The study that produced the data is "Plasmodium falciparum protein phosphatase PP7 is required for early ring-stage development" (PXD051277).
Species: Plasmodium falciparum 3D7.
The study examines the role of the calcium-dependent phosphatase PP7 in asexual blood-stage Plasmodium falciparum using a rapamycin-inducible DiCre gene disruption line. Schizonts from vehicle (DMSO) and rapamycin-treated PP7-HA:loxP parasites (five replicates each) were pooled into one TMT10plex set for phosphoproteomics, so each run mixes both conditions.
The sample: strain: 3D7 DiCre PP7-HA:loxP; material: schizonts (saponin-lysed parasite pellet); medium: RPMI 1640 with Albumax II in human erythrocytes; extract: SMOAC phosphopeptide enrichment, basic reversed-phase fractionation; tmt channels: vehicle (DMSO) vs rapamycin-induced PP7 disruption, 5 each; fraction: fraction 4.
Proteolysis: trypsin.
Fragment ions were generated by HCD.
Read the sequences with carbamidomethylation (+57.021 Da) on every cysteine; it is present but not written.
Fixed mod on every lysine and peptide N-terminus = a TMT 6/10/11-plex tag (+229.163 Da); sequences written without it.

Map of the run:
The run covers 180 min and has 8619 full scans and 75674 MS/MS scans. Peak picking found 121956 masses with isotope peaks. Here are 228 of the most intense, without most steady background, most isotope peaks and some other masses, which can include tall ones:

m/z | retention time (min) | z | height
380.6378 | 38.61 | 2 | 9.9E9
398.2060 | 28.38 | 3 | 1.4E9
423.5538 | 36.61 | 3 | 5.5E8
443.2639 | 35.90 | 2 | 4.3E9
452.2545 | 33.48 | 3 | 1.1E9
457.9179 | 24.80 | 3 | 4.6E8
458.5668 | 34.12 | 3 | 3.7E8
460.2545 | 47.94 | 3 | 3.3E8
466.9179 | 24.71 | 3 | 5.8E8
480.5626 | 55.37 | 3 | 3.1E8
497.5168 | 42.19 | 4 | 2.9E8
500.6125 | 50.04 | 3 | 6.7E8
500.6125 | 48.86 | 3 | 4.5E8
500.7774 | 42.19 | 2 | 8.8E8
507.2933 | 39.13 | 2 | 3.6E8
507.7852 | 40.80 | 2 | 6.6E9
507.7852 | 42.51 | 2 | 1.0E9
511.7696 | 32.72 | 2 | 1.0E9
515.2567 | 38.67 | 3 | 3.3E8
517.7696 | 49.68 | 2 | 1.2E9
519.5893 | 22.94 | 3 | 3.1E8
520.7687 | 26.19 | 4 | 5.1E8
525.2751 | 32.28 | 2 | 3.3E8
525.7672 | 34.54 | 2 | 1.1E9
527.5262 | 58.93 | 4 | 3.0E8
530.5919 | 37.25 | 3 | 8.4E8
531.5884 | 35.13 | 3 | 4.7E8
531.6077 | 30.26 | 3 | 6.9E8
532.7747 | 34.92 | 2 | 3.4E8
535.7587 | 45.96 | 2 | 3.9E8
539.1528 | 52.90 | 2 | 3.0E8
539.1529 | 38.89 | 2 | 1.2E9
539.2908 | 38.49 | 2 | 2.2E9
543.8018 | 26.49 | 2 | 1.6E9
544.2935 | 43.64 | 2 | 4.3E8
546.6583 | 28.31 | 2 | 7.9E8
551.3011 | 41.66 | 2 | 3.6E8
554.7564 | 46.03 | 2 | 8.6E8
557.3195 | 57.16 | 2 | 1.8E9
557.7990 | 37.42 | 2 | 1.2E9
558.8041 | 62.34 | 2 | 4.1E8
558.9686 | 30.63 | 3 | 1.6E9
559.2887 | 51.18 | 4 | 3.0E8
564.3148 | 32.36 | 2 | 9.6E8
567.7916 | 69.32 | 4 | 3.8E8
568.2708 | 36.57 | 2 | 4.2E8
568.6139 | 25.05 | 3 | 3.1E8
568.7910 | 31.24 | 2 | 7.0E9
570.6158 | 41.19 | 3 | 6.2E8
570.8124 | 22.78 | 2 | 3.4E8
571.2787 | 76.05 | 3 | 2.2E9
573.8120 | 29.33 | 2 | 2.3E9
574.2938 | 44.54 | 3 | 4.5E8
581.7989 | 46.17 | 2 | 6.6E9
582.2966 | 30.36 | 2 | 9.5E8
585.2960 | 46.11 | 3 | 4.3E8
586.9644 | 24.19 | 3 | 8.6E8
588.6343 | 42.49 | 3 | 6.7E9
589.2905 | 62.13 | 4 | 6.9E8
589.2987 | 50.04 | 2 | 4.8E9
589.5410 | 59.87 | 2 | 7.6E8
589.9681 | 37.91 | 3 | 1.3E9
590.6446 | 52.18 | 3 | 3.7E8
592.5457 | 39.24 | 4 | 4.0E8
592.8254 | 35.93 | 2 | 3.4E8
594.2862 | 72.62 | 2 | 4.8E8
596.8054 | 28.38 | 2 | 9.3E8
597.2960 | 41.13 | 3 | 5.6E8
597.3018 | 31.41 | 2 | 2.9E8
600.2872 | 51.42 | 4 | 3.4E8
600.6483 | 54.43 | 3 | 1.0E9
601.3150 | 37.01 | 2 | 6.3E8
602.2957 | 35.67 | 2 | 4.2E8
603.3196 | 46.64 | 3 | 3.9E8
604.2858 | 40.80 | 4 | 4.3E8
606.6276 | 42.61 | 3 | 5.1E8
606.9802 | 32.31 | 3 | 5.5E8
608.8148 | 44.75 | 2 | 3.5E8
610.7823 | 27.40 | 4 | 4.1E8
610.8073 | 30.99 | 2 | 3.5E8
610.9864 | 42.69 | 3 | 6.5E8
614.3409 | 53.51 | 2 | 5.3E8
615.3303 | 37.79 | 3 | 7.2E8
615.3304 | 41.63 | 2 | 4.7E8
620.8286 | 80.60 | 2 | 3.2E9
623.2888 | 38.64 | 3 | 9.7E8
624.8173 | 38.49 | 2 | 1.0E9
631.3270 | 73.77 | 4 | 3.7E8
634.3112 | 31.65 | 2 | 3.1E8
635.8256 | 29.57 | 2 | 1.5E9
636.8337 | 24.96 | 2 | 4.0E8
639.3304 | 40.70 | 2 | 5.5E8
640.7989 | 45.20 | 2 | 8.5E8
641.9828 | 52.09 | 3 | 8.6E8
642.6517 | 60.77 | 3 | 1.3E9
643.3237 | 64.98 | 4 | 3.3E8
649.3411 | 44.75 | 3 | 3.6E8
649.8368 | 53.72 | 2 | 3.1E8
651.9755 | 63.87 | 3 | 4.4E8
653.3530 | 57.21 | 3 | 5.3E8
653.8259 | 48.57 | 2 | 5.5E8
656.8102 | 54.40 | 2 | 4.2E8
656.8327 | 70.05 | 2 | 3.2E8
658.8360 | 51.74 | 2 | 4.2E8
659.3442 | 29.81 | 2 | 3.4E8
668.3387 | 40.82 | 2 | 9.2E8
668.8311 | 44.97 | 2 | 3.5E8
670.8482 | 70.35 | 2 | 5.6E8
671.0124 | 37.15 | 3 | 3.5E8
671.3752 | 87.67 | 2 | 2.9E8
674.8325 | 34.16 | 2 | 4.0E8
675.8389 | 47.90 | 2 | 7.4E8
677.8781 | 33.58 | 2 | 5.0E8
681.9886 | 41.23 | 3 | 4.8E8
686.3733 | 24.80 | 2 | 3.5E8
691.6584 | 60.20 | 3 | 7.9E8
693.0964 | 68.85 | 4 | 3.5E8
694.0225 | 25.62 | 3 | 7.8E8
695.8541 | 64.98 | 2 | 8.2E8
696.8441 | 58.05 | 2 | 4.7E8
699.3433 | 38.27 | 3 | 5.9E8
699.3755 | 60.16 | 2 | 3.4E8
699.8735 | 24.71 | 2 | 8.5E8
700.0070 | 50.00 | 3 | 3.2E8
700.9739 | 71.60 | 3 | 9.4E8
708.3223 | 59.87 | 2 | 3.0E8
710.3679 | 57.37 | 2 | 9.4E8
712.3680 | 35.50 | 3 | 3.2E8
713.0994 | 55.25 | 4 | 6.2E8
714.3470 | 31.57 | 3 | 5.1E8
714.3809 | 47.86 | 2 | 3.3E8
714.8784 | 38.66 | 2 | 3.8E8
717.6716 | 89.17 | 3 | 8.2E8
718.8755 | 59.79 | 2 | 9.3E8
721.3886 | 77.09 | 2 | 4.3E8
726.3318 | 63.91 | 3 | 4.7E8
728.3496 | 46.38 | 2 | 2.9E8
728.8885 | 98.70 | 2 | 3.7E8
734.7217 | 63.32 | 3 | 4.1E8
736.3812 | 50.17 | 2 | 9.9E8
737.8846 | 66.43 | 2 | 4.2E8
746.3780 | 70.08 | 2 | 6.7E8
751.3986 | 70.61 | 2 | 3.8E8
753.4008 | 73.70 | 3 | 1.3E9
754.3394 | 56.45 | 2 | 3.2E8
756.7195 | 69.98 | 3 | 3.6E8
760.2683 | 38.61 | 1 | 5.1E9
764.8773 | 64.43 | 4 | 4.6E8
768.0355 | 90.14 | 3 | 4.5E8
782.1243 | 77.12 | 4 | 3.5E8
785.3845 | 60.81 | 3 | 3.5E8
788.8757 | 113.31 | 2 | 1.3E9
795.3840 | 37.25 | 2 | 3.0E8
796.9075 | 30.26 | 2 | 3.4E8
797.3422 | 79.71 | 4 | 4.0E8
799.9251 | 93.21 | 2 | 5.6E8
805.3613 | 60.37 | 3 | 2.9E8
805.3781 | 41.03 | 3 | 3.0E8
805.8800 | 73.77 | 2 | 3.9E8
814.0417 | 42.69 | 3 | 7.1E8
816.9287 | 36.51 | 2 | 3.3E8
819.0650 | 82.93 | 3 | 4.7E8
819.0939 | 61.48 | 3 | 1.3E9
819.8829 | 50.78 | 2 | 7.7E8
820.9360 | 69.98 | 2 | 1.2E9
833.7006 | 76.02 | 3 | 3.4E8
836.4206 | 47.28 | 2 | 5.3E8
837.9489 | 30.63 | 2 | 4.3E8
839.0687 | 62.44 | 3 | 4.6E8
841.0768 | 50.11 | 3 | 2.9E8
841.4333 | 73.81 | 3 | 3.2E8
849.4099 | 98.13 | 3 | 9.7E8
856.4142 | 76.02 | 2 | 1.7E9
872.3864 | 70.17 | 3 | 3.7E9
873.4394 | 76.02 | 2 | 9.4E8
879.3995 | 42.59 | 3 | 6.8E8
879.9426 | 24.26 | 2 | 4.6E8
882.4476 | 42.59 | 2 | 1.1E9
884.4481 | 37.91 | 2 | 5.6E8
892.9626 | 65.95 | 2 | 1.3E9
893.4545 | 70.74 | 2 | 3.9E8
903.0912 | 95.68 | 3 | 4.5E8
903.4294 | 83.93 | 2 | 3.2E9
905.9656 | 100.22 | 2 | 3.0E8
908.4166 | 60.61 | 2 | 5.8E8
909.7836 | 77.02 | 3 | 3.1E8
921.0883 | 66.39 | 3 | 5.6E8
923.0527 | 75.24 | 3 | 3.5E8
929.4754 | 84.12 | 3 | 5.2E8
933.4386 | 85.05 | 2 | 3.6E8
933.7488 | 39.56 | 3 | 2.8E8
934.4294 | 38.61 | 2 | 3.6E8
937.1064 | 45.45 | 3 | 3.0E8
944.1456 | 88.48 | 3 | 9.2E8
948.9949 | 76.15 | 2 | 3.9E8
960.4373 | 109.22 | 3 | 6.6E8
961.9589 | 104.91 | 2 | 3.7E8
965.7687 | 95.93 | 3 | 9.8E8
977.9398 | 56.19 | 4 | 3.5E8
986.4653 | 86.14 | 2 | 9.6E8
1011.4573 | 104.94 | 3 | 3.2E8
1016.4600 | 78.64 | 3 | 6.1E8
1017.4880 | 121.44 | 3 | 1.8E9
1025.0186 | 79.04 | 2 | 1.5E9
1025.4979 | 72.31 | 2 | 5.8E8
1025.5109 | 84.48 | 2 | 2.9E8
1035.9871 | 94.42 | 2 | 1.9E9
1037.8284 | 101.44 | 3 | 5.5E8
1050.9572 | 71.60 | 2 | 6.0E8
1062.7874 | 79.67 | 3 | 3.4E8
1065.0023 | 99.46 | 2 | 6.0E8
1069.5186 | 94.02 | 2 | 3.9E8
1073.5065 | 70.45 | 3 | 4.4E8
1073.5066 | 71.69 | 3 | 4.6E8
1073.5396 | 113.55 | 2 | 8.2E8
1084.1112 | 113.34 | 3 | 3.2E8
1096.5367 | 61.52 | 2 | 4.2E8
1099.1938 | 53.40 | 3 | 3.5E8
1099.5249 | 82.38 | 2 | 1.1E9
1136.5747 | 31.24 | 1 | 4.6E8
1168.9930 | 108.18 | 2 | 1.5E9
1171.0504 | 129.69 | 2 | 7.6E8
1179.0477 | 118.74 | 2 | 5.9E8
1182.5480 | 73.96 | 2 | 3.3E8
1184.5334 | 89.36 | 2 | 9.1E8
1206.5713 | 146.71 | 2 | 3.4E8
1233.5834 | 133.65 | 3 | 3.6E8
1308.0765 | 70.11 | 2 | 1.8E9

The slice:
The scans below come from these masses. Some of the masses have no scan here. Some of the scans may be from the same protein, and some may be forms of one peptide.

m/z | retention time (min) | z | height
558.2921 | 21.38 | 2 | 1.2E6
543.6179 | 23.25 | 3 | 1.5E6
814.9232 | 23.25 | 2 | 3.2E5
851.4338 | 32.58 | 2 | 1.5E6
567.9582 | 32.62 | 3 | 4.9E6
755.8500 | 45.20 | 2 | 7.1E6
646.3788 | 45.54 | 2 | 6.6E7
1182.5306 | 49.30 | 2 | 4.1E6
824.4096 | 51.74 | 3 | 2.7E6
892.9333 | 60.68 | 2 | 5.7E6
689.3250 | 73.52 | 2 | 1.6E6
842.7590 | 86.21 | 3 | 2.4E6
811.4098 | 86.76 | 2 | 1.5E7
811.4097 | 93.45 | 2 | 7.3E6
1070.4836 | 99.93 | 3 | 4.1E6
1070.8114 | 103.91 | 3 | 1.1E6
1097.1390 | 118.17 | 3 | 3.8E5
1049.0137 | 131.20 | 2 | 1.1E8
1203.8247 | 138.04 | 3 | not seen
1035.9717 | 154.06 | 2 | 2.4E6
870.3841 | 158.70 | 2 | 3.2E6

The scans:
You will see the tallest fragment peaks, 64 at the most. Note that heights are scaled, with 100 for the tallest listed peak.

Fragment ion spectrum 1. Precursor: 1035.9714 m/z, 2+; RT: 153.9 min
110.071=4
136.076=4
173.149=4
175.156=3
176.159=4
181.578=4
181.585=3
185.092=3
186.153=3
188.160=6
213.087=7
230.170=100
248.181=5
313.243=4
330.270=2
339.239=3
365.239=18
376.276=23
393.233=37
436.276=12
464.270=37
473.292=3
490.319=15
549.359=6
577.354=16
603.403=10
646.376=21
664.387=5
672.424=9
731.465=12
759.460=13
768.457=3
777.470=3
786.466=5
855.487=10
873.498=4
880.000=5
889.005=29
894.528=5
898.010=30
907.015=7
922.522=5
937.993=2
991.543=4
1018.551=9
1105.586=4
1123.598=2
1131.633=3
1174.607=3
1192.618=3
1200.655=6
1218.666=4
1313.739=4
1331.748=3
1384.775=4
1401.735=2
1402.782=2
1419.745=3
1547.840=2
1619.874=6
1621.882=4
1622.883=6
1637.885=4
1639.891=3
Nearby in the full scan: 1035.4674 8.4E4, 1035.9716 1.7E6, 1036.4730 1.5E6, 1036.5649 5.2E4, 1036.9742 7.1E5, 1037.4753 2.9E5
Putative IDs:
* YALSLY[+79.9663]S[+79.9663]NS[+79.9663]LNK | 60%
* YALS[+79.9663]LYS[+79.9663]NS[+79.9663]LNK | 20%
* YALS[+79.9663]LY[+79.9663]SNS[+79.9663]LNK | 10%
From: Bifunctional glucose-6-phosphate 1-dehydrogenase/6-phosphogluconolactonase (GluPho, Q8IKU0)
Identified fragments (first sequence):
whole tag: 230.170
b(2): 464.270
b(1): 393.233
y(1): 376.276
b(4)-H2O: 646.376
a(1): 365.239
b(3): 577.354
y(2): 490.319
b(5)-H2O: 759.460
a(2): 436.276
y(3): 603.403
y(4)-H3PO4: 672.424
a(3): 549.359
b(4): 664.387
y(5)-H3PO4: 786.466
immonium Y: 136.076
b(5): 777.470
y(2)-NH3: 473.292

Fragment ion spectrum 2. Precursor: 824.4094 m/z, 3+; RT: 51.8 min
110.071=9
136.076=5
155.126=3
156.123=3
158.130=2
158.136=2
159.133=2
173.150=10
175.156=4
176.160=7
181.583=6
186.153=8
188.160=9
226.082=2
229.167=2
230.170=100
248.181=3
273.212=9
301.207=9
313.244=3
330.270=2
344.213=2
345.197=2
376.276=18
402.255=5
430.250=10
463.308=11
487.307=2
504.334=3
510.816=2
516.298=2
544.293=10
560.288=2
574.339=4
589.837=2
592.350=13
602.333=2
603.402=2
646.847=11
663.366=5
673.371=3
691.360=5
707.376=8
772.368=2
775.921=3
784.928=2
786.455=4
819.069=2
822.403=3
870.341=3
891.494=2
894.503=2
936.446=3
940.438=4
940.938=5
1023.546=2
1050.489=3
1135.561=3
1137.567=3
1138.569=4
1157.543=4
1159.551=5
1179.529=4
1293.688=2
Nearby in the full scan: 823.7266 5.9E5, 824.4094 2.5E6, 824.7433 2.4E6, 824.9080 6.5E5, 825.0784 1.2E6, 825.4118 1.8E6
Putative IDs:
* AENFKEDENNDDESK | 99%
From: Bifunctional glucose-6-phosphate 1-dehydrogenase/6-phosphogluconolactonase (GluPho, Q8IKU0)
Identified fragments:
whole tag: 230.170
y(1): 376.276
y(3): 592.350
y(2): 463.308
b(7)++: 646.847
b(2): 430.250
b(3): 544.293
a(1): 273.212
b(1): 301.207
y(4): 707.376
a(2): 402.255
b(4): 691.360
a(4): 663.366
b(12)++ 13C: 940.938
y(3)-H2O: 574.339
y(8): 1179.529
b(12)++: 940.438
y(5): 822.403
y(6): 936.446
y(7): 1050.489
a(3): 516.298
int(KED): 602.333

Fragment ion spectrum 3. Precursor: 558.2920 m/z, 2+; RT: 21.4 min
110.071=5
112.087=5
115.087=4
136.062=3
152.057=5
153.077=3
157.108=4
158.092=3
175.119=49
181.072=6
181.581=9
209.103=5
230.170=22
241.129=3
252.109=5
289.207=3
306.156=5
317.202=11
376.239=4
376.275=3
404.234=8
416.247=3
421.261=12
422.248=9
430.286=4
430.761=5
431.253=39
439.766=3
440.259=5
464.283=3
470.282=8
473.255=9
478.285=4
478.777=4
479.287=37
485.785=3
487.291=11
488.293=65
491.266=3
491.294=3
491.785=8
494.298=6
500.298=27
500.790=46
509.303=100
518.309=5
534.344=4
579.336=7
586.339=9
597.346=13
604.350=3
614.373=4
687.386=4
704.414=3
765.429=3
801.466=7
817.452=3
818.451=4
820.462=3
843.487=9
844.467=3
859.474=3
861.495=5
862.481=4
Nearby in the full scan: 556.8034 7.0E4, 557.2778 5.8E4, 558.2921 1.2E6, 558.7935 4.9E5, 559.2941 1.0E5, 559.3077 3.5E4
Putative IDs:
* SSSIT[+79.9663]RR | 99%
From: Merozoite-associated tryptophan-rich antigen 2 (Q3HSE1)
Identified fragments:
prec-H3PO4++: 509.303
y(1): 175.119
whole tag: 230.170
b(1): 317.202
b(6)-H3PO4: 843.487
b(6)-H3PO4++: 422.248
b(3)-H2O: 473.255
b(4)-H2O: 586.339
b(2): 404.234
immonium R-NH3: 112.087
a(2): 376.239
b(5)-H3PO4: 687.386
y(5)-H3PO4: 614.373
y(1)-H2O: 157.108
y(1)-NH3: 158.092
a(1): 289.207
b(3): 491.266
b(4): 604.350

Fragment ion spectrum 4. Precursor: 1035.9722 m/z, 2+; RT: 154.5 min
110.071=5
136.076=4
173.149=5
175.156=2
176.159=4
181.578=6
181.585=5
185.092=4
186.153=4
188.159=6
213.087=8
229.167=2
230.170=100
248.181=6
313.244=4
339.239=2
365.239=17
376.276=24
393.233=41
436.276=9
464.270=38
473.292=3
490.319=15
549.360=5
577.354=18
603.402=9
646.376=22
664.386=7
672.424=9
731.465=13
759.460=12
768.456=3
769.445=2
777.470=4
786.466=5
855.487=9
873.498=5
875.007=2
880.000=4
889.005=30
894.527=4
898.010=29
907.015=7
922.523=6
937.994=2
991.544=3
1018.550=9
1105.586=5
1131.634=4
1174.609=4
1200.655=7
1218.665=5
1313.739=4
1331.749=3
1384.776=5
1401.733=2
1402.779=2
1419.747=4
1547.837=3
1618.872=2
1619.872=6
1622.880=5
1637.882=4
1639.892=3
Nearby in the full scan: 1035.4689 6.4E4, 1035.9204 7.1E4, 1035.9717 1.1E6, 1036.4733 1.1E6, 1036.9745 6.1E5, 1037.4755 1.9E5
Putative IDs:
* YALSLY[+79.9663]S[+79.9663]NS[+79.9663]LNK | 55%
* YALS[+79.9663]LYS[+79.9663]NS[+79.9663]LNK | 25%
* YALS[+79.9663]LY[+79.9663]SNS[+79.9663]LNK | 15%
From: Bifunctional glucose-6-phosphate 1-dehydrogenase/6-phosphogluconolactonase (GluPho, Q8IKU0)
Identified fragments (first sequence):
whole tag: 230.170
b(1): 393.233
b(2): 464.270
y(1): 376.276
b(4)-H2O: 646.376
b(3): 577.354
a(1): 365.239
y(2): 490.319
b(5)-H2O: 759.460
y(3): 603.402
a(2): 436.276
y(4)-H3PO4: 672.424
b(4): 664.386
a(3): 549.360
y(5)-H3PO4: 786.466
immonium Y: 136.076
b(5): 777.470
y(2)-NH3: 473.292

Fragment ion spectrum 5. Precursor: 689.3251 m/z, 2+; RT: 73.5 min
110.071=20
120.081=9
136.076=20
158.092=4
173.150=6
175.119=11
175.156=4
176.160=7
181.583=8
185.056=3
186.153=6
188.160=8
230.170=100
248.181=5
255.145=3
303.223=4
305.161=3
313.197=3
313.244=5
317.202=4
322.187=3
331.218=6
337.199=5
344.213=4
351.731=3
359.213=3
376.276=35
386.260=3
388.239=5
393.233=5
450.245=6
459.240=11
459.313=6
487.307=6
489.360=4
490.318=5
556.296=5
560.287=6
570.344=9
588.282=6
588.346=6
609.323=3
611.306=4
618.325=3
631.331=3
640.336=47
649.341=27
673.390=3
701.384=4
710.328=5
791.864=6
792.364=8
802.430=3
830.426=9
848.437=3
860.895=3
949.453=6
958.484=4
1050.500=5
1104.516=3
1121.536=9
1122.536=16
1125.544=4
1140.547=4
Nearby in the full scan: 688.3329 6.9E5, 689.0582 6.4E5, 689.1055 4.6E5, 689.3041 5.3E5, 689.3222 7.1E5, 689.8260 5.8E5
Putative IDs:
* TGVT[+79.9663]MEQFR | 99%
From: RNA-binding protein, putative (PF3D7_1310700, Q8IEK9)
Identified fragments:
whole tag: 230.170
prec-H3PO4++: 640.336
y(1): 175.119
immonium F: 120.081
b(4)-H3PO4: 570.344
b(6)-H3PO4: 830.426
b(3): 487.307
y(3): 450.245
b(1): 331.218
a(3): 459.313
y(8)-H3PO4: 949.453
b(2): 388.239
y(5): 710.328
b(7)-H3PO4: 958.484
y(1)-NH3: 158.092
b(5)-H3PO4: 701.384
a(1): 303.223
y(2)-NH3: 305.161
y(2): 322.187

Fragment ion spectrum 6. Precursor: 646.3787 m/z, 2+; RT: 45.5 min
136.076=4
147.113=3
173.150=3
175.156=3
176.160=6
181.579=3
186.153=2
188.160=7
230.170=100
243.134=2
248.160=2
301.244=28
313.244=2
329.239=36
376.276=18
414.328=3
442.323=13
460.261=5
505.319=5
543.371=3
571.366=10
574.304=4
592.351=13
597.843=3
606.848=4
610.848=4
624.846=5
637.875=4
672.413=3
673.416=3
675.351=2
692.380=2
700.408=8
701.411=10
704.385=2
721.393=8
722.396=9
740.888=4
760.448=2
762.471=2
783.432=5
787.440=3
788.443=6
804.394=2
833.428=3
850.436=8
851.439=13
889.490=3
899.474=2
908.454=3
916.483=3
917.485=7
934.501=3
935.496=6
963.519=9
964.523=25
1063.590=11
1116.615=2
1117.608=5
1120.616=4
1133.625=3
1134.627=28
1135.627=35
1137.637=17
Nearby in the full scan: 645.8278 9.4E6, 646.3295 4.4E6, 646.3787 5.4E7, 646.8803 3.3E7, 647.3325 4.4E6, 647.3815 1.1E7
Putative IDs:
* VIEESEK | 99%
From: RNA-binding protein, putative (PF3D7_1310700, Q8IEK9)
Identified fragments:
whole tag: 230.170
b(1): 329.239
a(1): 301.244
y(1): 376.276
b(2): 442.323
y(3): 592.351
b(3): 571.366
y(6): 963.519
y(4): 721.393
y(5): 850.436
b(4): 700.408
y(2): 505.319
b(5): 787.440
a(2): 414.328
b(6): 916.483
a(3): 543.371
a(4): 672.413

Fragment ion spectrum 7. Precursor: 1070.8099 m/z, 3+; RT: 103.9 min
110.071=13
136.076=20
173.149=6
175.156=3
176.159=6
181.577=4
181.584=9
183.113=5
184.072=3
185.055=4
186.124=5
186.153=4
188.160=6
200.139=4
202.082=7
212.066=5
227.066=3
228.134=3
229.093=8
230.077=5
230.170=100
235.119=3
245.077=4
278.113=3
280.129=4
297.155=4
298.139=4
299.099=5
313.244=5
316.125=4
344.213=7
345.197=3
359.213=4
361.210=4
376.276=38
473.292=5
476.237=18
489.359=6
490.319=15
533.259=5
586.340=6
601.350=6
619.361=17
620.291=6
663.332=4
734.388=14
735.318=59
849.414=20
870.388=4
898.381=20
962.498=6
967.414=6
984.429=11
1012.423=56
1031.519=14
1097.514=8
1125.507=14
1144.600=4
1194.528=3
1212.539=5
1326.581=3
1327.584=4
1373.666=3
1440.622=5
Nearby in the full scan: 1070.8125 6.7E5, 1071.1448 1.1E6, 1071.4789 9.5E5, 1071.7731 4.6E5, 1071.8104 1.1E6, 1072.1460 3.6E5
Putative IDs:
* MN[+0.9840]GSDYNIS[+79.9663]NNVAEDNISIDDENK | 90%
From: Bifunctional glucose-6-phosphate 1-dehydrogenase/6-phosphogluconolactonase (GluPho, Q8IKU0)
Identified fragments:
whole tag: 230.170
b(5): 735.318
b(7): 1012.423
y(1): 376.276
b(6): 898.381
immonium Y: 136.076
y(5): 849.414
b(2): 476.237
y(3): 619.361
y(2): 490.319
y(7)-H2O: 1031.519
b(8): 1125.507
y(4): 734.388
a(7): 984.429
a(8): 1097.514
int(NN): 229.093
int(DN-CO): 202.082
y(6): 962.498
b(4): 620.291
y(3)-H2O: 601.350
int(DN): 230.077
b(3): 533.259
y(2)-NH3: 473.292
a(6): 870.388
b(1): 361.210
int(NI-CO): 200.139
y(8)-H2O: 1144.600
int(ED): 245.077
int(YN): 278.113
int(ED-H2O): 227.066
b(9)-H3PO4: 1194.528
y(10)-H2O: 1373.666
int(NI): 228.134

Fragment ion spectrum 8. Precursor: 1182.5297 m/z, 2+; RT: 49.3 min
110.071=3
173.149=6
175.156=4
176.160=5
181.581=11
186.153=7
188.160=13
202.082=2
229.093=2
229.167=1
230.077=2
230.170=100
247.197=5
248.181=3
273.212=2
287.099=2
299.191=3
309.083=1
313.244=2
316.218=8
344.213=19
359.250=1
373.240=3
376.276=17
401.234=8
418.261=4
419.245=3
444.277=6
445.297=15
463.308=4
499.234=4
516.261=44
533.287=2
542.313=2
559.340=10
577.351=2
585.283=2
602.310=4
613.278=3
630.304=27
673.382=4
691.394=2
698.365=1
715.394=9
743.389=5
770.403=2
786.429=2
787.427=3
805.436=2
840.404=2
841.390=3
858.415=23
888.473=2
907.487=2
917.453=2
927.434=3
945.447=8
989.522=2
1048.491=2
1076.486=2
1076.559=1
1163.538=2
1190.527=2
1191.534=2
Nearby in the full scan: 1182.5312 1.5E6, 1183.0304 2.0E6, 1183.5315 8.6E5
Putative IDs:
* NGDNIDSMNSTT[+79.9663]NNNSK | 70%
* NGDNIDSMNST[+79.9663]TNNNSK | 20%
* NGDNIDSMNS[+79.9663]TTNNNSK | 10%
From: tRNA pseudouridine synthase, putative (PF3D7_0804600, C0H4R3)
Identified fragments (first sequence):
whole tag: 230.170
b(3): 516.261
b(4): 630.304
b(6): 858.415
b(1): 344.213
y(1): 376.276
y(2)-H2O: 445.297
y(3)-H2O: 559.340
a(5): 715.394
a(1): 316.218
b(2): 401.234
b(7): 945.447
b(5): 743.389
a(4): 602.310
y(2): 463.308
y(4)-H2O: 673.382
b(3)-NH3: 499.234
b(4)-NH3: 613.278
y(5)-H2O: 787.427
b(7)-H2O: 927.434
a(2): 373.240
b(6)-NH3: 841.390
b(9) 13C: 1191.534
y(6)-H3PO4: 888.473
y(3): 577.351
b(8): 1076.486
y(7)-H3PO4: 989.522
b(6)-H2O: 840.404
a(8): 1048.491
b(9): 1190.527
y(4): 691.394
int(NN): 229.093
y(5): 805.436
int(NS): 202.082
a(7): 917.453
int(GDN): 287.099
int(DN): 230.077
y(8)-H3PO4: 1076.559
y(1)-NH3: 359.250

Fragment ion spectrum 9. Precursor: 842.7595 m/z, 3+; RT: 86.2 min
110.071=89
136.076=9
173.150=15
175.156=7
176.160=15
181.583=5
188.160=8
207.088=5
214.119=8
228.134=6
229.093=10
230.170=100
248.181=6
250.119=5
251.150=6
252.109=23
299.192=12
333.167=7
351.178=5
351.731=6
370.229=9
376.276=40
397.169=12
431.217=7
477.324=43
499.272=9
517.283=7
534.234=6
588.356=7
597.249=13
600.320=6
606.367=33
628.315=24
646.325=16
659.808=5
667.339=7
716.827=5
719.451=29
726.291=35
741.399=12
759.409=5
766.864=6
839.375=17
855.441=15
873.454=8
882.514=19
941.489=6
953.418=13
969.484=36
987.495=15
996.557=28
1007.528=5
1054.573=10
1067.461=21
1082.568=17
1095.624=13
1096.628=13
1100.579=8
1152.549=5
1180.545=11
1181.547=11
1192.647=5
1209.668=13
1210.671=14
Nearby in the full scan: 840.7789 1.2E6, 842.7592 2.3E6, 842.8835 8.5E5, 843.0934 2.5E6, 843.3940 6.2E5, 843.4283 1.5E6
Putative IDs:
* S[+79.9663]AEEINNLHNVNYLETK | 99%
From: Bifunctional glucose-6-phosphate 1-dehydrogenase/6-phosphogluconolactonase (GluPho, Q8IKU0)
Identified fragments:
whole tag: 230.170
immonium H: 110.071
y(2): 477.324
y(1): 376.276
b(7)-H3PO4: 969.484
b(4): 726.291
y(3): 606.367
y(4): 719.451
y(6): 996.557
b(4)-H3PO4: 628.315
int(HN): 252.109
b(7): 1067.461
y(5): 882.514
b(8)-H3PO4: 1082.568
b(5): 839.375
b(6)-H3PO4: 855.441
y(8) 13C: 1210.671
b(6): 953.418
b(3): 597.249
y(8): 1209.668
y(7) 13C: 1096.628
y(7): 1095.624
b(1): 397.169
b(5)-H3PO4: 741.399
b(8) 13C: 1181.547
b(8): 1180.545
int(NN): 229.093
b(3)-H3PO4: 499.272
b(2)-H3PO4: 370.229
immonium Y: 136.076
int(NV): 214.119
b(10)-H3PO4++: 667.339
y(3)-H2O: 588.356
int(IN): 228.134
int(LH): 251.150
int(HNV): 351.178
a(8): 1152.549
y(8)-NH3: 1192.647

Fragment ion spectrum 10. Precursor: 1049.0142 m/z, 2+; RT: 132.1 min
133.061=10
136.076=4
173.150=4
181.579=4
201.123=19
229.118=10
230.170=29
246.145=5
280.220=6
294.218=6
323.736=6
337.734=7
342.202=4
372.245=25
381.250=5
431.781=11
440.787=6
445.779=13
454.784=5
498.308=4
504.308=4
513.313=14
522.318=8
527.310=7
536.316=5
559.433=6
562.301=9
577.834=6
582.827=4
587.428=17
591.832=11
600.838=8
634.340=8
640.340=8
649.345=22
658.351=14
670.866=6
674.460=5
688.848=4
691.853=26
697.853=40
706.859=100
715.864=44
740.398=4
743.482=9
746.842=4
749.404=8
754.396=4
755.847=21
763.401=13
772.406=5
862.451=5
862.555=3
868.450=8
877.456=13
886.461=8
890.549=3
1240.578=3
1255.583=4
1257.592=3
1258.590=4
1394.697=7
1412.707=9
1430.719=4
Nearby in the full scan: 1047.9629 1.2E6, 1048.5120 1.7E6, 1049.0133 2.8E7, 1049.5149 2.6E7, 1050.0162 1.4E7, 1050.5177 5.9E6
Putative IDs:
* KSS[+79.9663]FYEDDLLDIN | 98%
From: Bifunctional glucose-6-phosphate 1-dehydrogenase/6-phosphogluconolactonase (GluPho, Q8IKU0)
Identified fragments:
b(8)-H3PO4++: 706.859
whole tag: 230.170
b(7)-H3PO4++: 649.345
b(8)++: 755.847
b(1): 587.428
b(9)-H3PO4++: 763.401
b(11)-H3PO4++: 877.456
b(6)-H3PO4++: 591.832
y(1): 133.061
y(2)-NH3: 229.118
b(3)-H3PO4: 743.482
b(8)-H3PO4: 1412.707
a(1): 559.433
b(2): 674.460
y(2): 246.145
immonium Y: 136.076
int(DLL): 342.202
b(8)-H2O++: 746.842
b(4)-H3PO4: 890.549

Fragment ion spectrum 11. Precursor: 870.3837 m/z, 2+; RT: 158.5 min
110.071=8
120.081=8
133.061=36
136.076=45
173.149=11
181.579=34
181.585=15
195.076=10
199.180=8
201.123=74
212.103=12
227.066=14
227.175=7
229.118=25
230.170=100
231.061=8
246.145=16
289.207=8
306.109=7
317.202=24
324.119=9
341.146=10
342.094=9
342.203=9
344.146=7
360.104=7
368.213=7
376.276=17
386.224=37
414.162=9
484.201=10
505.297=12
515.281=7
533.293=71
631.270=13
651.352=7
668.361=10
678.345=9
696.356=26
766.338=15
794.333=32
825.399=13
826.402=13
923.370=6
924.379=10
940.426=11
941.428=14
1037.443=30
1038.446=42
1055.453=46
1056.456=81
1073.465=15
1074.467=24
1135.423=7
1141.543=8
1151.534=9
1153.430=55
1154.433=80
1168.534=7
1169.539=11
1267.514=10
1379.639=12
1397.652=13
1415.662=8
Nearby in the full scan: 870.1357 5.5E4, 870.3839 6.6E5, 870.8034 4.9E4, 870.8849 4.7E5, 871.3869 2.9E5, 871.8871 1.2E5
Against scan 10, the neutral mass is about 357.26 Da lighter. Shared peaks include that scan's y(1) and y(2). Moved by the same mass: that scan's b(2) to 317.202 (b(1) here).
Putative IDs:
* SS[+79.9663]FYEDDLLDIN | 98%
From: Bifunctional glucose-6-phosphate 1-dehydrogenase/6-phosphogluconolactonase (GluPho, Q8IKU0)
Identified fragments:
whole tag: 230.170
b(3)-H3PO4: 533.293
b(7): 1153.430
b(7)-H3PO4: 1055.453
immonium Y: 136.076
b(2)-H3PO4: 386.224
y(1): 133.061
b(4): 794.333
b(4)-H3PO4: 696.356
y(2)-NH3: 229.118
b(1): 317.202
y(2): 246.145
a(4): 766.338
b(5)-H3PO4 13C: 826.402
b(5)-H3PO4: 825.399
b(3): 631.270
b(6)-H3PO4: 940.426
b(2): 484.201
int(DLL): 342.203
int(EDD-H2O): 342.094
immonium F: 120.081
a(1): 289.207
int(EDD): 360.104
b(7)-H2O: 1135.423
y(3)-NH3: 344.146
b(8)-H3PO4: 1168.534
b(5): 923.370

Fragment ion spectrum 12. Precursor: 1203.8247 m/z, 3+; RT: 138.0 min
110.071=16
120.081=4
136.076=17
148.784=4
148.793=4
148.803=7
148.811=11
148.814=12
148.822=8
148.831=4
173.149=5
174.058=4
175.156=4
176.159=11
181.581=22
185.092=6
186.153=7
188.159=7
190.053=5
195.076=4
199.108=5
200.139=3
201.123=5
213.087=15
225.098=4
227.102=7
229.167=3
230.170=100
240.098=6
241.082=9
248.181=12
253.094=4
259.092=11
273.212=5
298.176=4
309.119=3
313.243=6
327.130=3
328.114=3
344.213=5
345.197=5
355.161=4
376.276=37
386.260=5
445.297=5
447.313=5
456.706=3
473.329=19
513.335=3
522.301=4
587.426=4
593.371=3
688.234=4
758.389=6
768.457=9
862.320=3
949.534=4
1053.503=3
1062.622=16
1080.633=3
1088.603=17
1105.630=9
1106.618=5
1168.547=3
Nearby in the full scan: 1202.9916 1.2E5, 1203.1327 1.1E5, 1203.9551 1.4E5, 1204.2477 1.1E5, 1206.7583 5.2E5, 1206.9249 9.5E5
Putative IDs: not identified

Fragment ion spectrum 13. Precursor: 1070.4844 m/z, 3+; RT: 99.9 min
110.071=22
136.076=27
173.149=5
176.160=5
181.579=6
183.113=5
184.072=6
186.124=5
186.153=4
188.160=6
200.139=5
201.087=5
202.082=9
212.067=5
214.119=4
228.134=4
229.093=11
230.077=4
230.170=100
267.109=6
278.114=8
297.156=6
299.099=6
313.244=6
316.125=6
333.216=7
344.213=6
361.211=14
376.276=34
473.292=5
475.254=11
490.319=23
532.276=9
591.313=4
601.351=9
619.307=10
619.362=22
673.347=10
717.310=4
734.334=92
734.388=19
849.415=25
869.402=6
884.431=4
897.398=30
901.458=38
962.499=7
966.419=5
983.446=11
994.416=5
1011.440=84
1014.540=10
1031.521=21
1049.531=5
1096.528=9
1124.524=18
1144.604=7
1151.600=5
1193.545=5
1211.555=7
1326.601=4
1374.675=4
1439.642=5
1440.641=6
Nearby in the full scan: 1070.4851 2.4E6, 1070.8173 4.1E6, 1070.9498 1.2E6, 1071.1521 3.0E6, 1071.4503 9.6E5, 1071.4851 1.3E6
Relative to scan 7, the neutral mass is about 0.98 Da lighter. Recurring here: scan 7's b(1), y(1), y(2), y(3), y(4), y(5) and y(6). Moved by the same mass: that scan's b(2) to 475.254, b(3) to 532.276, b(4) to 619.307, b(5) to 734.334, b(6) to 897.398.
Putative IDs:
* MNGSDYNISNNVAEDNIS[+79.9663]IDDENK | 99%
From: Bifunctional glucose-6-phosphate 1-dehydrogenase/6-phosphogluconolactonase (GluPho, Q8IKU0)
Identified fragments:
whole tag: 230.170
b(5): 734.334
b(7): 1011.440
y(1): 376.276
b(6): 897.398
immonium Y: 136.076
y(5): 849.415
y(2): 490.319
y(3): 619.362
y(7)-H3PO4: 1031.521
y(4): 734.388
b(8): 1124.524
b(1): 361.211
b(2): 475.254
int(NN): 229.093
a(7): 983.446
b(4): 619.307
a(8): 1096.528
int(SN): 202.082
y(3)-H2O: 601.351
b(3): 532.276
int(YN): 278.114
y(6): 962.499
y(8)-H3PO4: 1144.604
a(1): 333.216
b(9): 1211.555
a(6): 869.402
int(SN-H2O): 184.072
int(SNN): 316.125
b(11) 13C: 1440.641
int(NI-CO): 200.139
b(11): 1439.642
b(7)-NH3: 994.416
int(NV-CO): 186.124
y(2)-NH3: 473.292
b(9)-H2O: 1193.545
int(AE): 201.087
b(5)-NH3: 717.310
int(DN): 230.077
int(NI): 228.134
a(4): 591.313
int(NV): 214.119

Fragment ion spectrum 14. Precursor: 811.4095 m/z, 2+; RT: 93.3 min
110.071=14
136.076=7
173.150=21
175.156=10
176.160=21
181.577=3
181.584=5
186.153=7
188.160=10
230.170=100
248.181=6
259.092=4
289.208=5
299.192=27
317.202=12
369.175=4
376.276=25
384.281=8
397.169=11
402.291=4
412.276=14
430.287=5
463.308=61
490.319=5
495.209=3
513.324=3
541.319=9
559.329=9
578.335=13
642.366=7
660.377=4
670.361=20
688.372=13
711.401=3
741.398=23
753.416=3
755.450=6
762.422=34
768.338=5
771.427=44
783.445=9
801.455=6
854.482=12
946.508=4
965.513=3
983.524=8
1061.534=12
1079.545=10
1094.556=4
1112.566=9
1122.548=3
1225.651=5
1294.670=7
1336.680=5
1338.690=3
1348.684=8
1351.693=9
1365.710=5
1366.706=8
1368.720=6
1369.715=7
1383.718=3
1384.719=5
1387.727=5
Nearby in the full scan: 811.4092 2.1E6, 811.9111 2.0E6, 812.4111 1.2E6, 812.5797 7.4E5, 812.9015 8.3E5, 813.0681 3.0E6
Putative IDs:
* S[+79.9663]IEEIYDSK | 99%
From: Bifunctional glucose-6-phosphate 1-dehydrogenase/6-phosphogluconolactonase (GluPho, Q8IKU0)
Identified fragments:
whole tag: 230.170
y(2): 463.308
prec-H3PO4++: 762.422
y(1): 376.276
y(4): 741.398
b(4)-H3PO4: 670.361
b(2)-H3PO4: 412.276
y(3): 578.335
b(7)-H3PO4: 1061.534
y(5): 854.482
b(1): 397.169
b(3)-H3PO4: 541.319
b(5)-H3PO4: 783.445
y(7): 1112.566
y(6): 983.524
immonium Y: 136.076
y(8): 1225.651
b(4): 768.338
y(7)-H2O: 1094.556
a(1): 369.175
b(6)-H3PO4: 946.508
y(6)-H2O: 965.513

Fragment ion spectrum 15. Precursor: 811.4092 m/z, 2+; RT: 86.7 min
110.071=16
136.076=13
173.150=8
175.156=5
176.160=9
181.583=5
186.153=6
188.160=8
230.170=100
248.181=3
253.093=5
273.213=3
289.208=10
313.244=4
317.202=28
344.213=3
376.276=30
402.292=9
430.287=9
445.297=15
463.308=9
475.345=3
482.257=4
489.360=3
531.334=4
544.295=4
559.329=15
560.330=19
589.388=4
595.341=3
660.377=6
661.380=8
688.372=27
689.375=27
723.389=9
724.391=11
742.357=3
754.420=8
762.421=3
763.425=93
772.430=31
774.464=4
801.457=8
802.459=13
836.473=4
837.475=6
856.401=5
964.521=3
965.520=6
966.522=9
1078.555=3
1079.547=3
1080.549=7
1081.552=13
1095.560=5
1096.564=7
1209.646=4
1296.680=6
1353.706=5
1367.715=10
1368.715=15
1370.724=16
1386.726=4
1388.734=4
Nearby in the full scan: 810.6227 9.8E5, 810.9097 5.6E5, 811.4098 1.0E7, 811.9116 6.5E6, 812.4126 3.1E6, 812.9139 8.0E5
Putative IDs:
* SIEEIYDS[+79.9663]K | 99%
From: Bifunctional glucose-6-phosphate 1-dehydrogenase/6-phosphogluconolactonase (GluPho, Q8IKU0)
Identified fragments:
whole tag: 230.170
y(1): 376.276
b(1): 317.202
b(4): 688.372
y(3)-H3PO4: 560.330
y(2)-H3PO4: 445.297
b(3): 559.329
immonium Y: 136.076
a(1): 289.208
b(2): 430.287
a(2): 402.292
y(4)-H3PO4: 723.389
b(5): 801.457
y(6)-H3PO4: 965.520
a(4): 660.377
a(3): 531.334
y(5)-H3PO4: 836.473
prec-H3PO4++: 762.421
b(7): 1079.547
b(6): 964.521

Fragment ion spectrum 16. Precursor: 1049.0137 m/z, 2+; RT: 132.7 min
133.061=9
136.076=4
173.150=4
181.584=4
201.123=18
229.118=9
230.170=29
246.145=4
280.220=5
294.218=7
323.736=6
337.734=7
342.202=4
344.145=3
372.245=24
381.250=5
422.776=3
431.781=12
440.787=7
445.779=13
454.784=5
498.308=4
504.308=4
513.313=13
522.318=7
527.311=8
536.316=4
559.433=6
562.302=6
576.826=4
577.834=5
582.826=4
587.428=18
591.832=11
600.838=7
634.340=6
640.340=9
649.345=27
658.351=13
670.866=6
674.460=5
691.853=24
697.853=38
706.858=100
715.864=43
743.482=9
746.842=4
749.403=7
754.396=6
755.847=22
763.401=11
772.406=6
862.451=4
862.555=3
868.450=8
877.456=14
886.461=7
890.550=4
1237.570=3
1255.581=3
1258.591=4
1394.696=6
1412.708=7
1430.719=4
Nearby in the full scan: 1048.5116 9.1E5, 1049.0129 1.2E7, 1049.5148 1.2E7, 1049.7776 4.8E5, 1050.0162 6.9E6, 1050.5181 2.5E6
The same precursor as scan 10. Recurring here: scan 10's b(1), b(2), b(8)++, y(1) and y(2).
Putative IDs:
* KSS[+79.9663]FYEDDLLDIN | 98%
From: Bifunctional glucose-6-phosphate 1-dehydrogenase/6-phosphogluconolactonase (GluPho, Q8IKU0)
Identified fragments:
b(8)-H3PO4++: 706.858
whole tag: 230.170
b(7)-H3PO4++: 649.345
b(8)++: 755.847
b(1): 587.428
b(11)-H3PO4++: 877.456
b(9)-H3PO4++: 763.401
b(6)-H3PO4++: 591.832
y(2)-NH3: 229.118
y(1): 133.061
b(3)-H3PO4: 743.482
b(8)-H3PO4: 1412.708
a(1): 559.433
b(2): 674.460
int(DLL): 342.202
immonium Y: 136.076
y(2): 246.145
b(4)-H3PO4: 890.550
b(8)-H2O++: 746.842
y(3)-NH3: 344.145

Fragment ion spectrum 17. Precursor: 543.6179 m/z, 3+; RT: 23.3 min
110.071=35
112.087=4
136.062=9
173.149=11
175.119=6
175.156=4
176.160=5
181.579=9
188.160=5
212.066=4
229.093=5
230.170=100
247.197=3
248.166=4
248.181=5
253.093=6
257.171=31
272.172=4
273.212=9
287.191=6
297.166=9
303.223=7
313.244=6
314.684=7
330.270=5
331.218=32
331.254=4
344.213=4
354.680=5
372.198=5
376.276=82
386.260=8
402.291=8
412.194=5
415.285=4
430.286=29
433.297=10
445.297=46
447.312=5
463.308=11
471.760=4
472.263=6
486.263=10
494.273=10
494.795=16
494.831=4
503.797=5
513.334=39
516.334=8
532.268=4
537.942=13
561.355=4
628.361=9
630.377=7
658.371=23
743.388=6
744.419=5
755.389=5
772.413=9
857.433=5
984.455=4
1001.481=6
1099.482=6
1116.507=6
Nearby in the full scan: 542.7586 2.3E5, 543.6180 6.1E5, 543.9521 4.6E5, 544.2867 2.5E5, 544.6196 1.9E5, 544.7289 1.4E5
Putative IDs:
* TVNNNNDDHK | 99%
From: tRNA pseudouridine synthase, putative (PF3D7_0804600, C0H4R3)
Identified fragments:
whole tag: 230.170
y(1): 376.276
y(2): 513.334
immonium H: 110.071
b(1): 331.218
y(2)++: 257.171
b(2): 430.286
b(4): 658.371
prec-NH3+++: 537.942
b(5): 772.413
y(3): 628.361
a(2): 402.291
a(3): 516.334
a(1): 303.223
y(3)++: 314.684
a(4): 630.377
int(DH): 253.093
b(7): 1001.481
y(4): 743.388
b(8)-NH3: 1099.482
b(8): 1116.507
y(4)++: 372.198
b(5)-NH3: 755.389
a(5): 744.419
int(NN): 229.093
y(5): 857.433
b(7)-NH3: 984.455

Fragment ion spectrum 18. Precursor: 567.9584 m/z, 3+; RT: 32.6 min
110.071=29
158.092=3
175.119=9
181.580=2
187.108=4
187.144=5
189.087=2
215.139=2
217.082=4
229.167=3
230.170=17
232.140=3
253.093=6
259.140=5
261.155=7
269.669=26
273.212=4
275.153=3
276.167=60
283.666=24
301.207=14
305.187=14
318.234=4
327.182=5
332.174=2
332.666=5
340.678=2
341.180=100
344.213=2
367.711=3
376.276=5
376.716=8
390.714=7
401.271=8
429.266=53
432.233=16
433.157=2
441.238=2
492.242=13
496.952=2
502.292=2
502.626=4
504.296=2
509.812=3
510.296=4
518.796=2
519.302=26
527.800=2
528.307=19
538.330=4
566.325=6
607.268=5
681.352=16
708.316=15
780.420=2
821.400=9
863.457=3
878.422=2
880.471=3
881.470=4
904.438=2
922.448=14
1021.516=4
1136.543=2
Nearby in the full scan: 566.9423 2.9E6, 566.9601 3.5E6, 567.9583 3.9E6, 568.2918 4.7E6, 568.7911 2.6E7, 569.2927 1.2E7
Putative IDs:
* AQHDVTLTDTDTR | 99%
From: RNA-binding protein, putative (PF3D7_1310700, Q8IEK9)
Identified fragments:
b(4)++: 341.180
y(2): 276.167
b(2): 429.266
immonium H: 110.071
b(3)++: 283.666
whole tag: 230.170
b(6)-H2O++: 432.233
b(4): 681.352
y(6): 708.316
y(8): 922.448
b(1): 301.207
y(4): 492.242
y(7): 821.400
y(1): 175.119
a(2): 401.271
b(5)++: 390.714
b(3): 566.325
int(HD): 253.093
y(2)-NH3: 259.140
int(TL-CO): 187.144
y(5): 607.268
b(4)-NH3++: 332.666
y(9): 1021.516
int(TD): 217.082
a(3): 538.330
a(1): 273.212
b(6): 881.470
b(3)-NH3++: 275.153
b(6)-H2O: 863.457
y(1)-NH3: 158.092
int(TL): 215.139
y(10): 1136.543
b(6)++: 441.238
y(8)-H2O: 904.438
b(4)-H2O++: 332.174
int(TDTD): 433.157
b(5): 780.420
int(TD-CO): 189.087

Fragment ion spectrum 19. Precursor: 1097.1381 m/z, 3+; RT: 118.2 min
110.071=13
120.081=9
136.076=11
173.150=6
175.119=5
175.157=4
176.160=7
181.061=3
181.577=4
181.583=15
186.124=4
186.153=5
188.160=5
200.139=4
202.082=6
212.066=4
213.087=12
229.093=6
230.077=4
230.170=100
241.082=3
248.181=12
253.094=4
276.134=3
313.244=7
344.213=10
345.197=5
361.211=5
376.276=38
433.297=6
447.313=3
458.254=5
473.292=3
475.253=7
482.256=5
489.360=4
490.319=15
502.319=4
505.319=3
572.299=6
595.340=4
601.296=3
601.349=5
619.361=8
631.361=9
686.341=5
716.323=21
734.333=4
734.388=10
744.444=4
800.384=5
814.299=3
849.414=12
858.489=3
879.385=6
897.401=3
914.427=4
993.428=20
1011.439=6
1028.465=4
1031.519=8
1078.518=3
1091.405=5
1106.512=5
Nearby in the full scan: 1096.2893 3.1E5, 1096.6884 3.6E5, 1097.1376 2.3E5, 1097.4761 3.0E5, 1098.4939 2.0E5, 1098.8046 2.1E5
Relative to scan 13, this peptide measures about 79.96 Da heavier. The peaks in common include scan 13's b(1), b(2), y(1), y(2), y(3), y(4) and y(5). Shifted by that mass: scan 13's b(5) to 814.299, b(7) to 1091.405.
Putative IDs:
* MNGS[+79.9663]DYNISNNVAEDNIS[+79.9663]IDDENK | 90%
* MNGS[+79.9663]DYNIS[+79.9663]NNVAEDNISIDDENK | 5%
From: Bifunctional glucose-6-phosphate 1-dehydrogenase/6-phosphogluconolactonase (GluPho, Q8IKU0)
Identified fragments (first sequence):
whole tag: 230.170
y(1): 376.276
b(5)-H3PO4: 716.323
b(7)-H3PO4: 993.428
y(2): 490.319
y(5): 849.414
immonium Y: 136.076
y(4): 734.388
y(7)-H3PO4: 1031.519
y(3): 619.361
b(2): 475.253
b(6)-H3PO4: 879.385
b(1): 361.211
b(7): 1091.405
b(8)-H3PO4: 1106.512
y(3)-H2O: 601.349
b(5): 814.299
y(2)-NH3: 473.292
b(4)-H3PO4: 601.296

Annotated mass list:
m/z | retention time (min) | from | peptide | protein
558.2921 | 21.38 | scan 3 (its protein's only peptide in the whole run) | SSSIT[+79.9663]RR | Merozoite-associated tryptophan-rich antigen 2 (Q3HSE1) (rests on one peptide)
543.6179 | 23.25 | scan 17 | TVNNNNDDHK | tRNA pseudouridine synthase, putative (C0H4R3)
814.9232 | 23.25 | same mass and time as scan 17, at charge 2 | TVNNNNDDHK | tRNA pseudouridine synthase, putative (C0H4R3)
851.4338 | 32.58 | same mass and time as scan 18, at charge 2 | AQHDVTLTDTDTR | RNA-binding protein, putative (Q8IEK9)
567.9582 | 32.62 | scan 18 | AQHDVTLTDTDTR | RNA-binding protein, putative (Q8IEK9)
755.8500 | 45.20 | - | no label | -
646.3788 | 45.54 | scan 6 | VIEESEK | RNA-binding protein, putative (Q8IEK9)
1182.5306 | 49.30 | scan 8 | NGDNIDSMNSTT[+79.9663]NNNSK (site uncertain) | tRNA pseudouridine synthase, putative (C0H4R3)
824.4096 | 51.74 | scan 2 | AENFKEDENNDDESK | GluPho
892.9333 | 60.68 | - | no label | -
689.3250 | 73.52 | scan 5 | TGVT[+79.9663]MEQFR | RNA-binding protein, putative (Q8IEK9)
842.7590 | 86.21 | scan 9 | S[+79.9663]AEEINNLHNVNYLETK | GluPho
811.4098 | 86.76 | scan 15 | SIEEIYDS[+79.9663]K | GluPho
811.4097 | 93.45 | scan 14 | S[+79.9663]IEEIYDSK | GluPho
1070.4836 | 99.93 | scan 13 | MNGSDYNISNNVAEDNIS[+79.9663]IDDENK | GluPho
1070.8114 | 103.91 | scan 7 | MN[+0.9840]GSDYNIS[+79.9663]NNVAEDNISIDDENK | GluPho
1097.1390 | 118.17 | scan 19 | MNGS[+79.9663]DYNISNNVAEDNIS[+79.9663]IDDENK (site uncertain) | GluPho
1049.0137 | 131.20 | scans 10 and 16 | KSS[+79.9663]FYEDDLLDIN | GluPho
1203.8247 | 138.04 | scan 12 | no label | -
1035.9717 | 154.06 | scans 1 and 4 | YALSLY[+79.9663]S[+79.9663]NS[+79.9663]LNK (site uncertain) | GluPho
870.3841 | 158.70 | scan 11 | SS[+79.9663]FYEDDLLDIN | GluPho

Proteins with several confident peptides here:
- Scans 1, 2, 4, 7, 9, 10, 11, 13, 14, 15, 16 and 19: 7 peptides of Bifunctional glucose-6-phosphate 1-dehydrogenase/6-phosphogluconolactonase (GluPho, Q8IKU0). These scans cover residues 9-25, 315-335, 460-483, 688-702 and 898-910 of its 910 residues.
- Scans 5, 6 and 18: 3 peptides of RNA-binding protein, putative (PF3D7_1310700, Q8IEK9). These scans cover residues 27-39, 47-55 and 92-98 of its 143 residues.
- Scans 8 and 17: 2 peptides of tRNA pseudouridine synthase, putative (PF3D7_0804600, C0H4R3). These scans cover residues 150-159 and 319-335 of its 556 residues.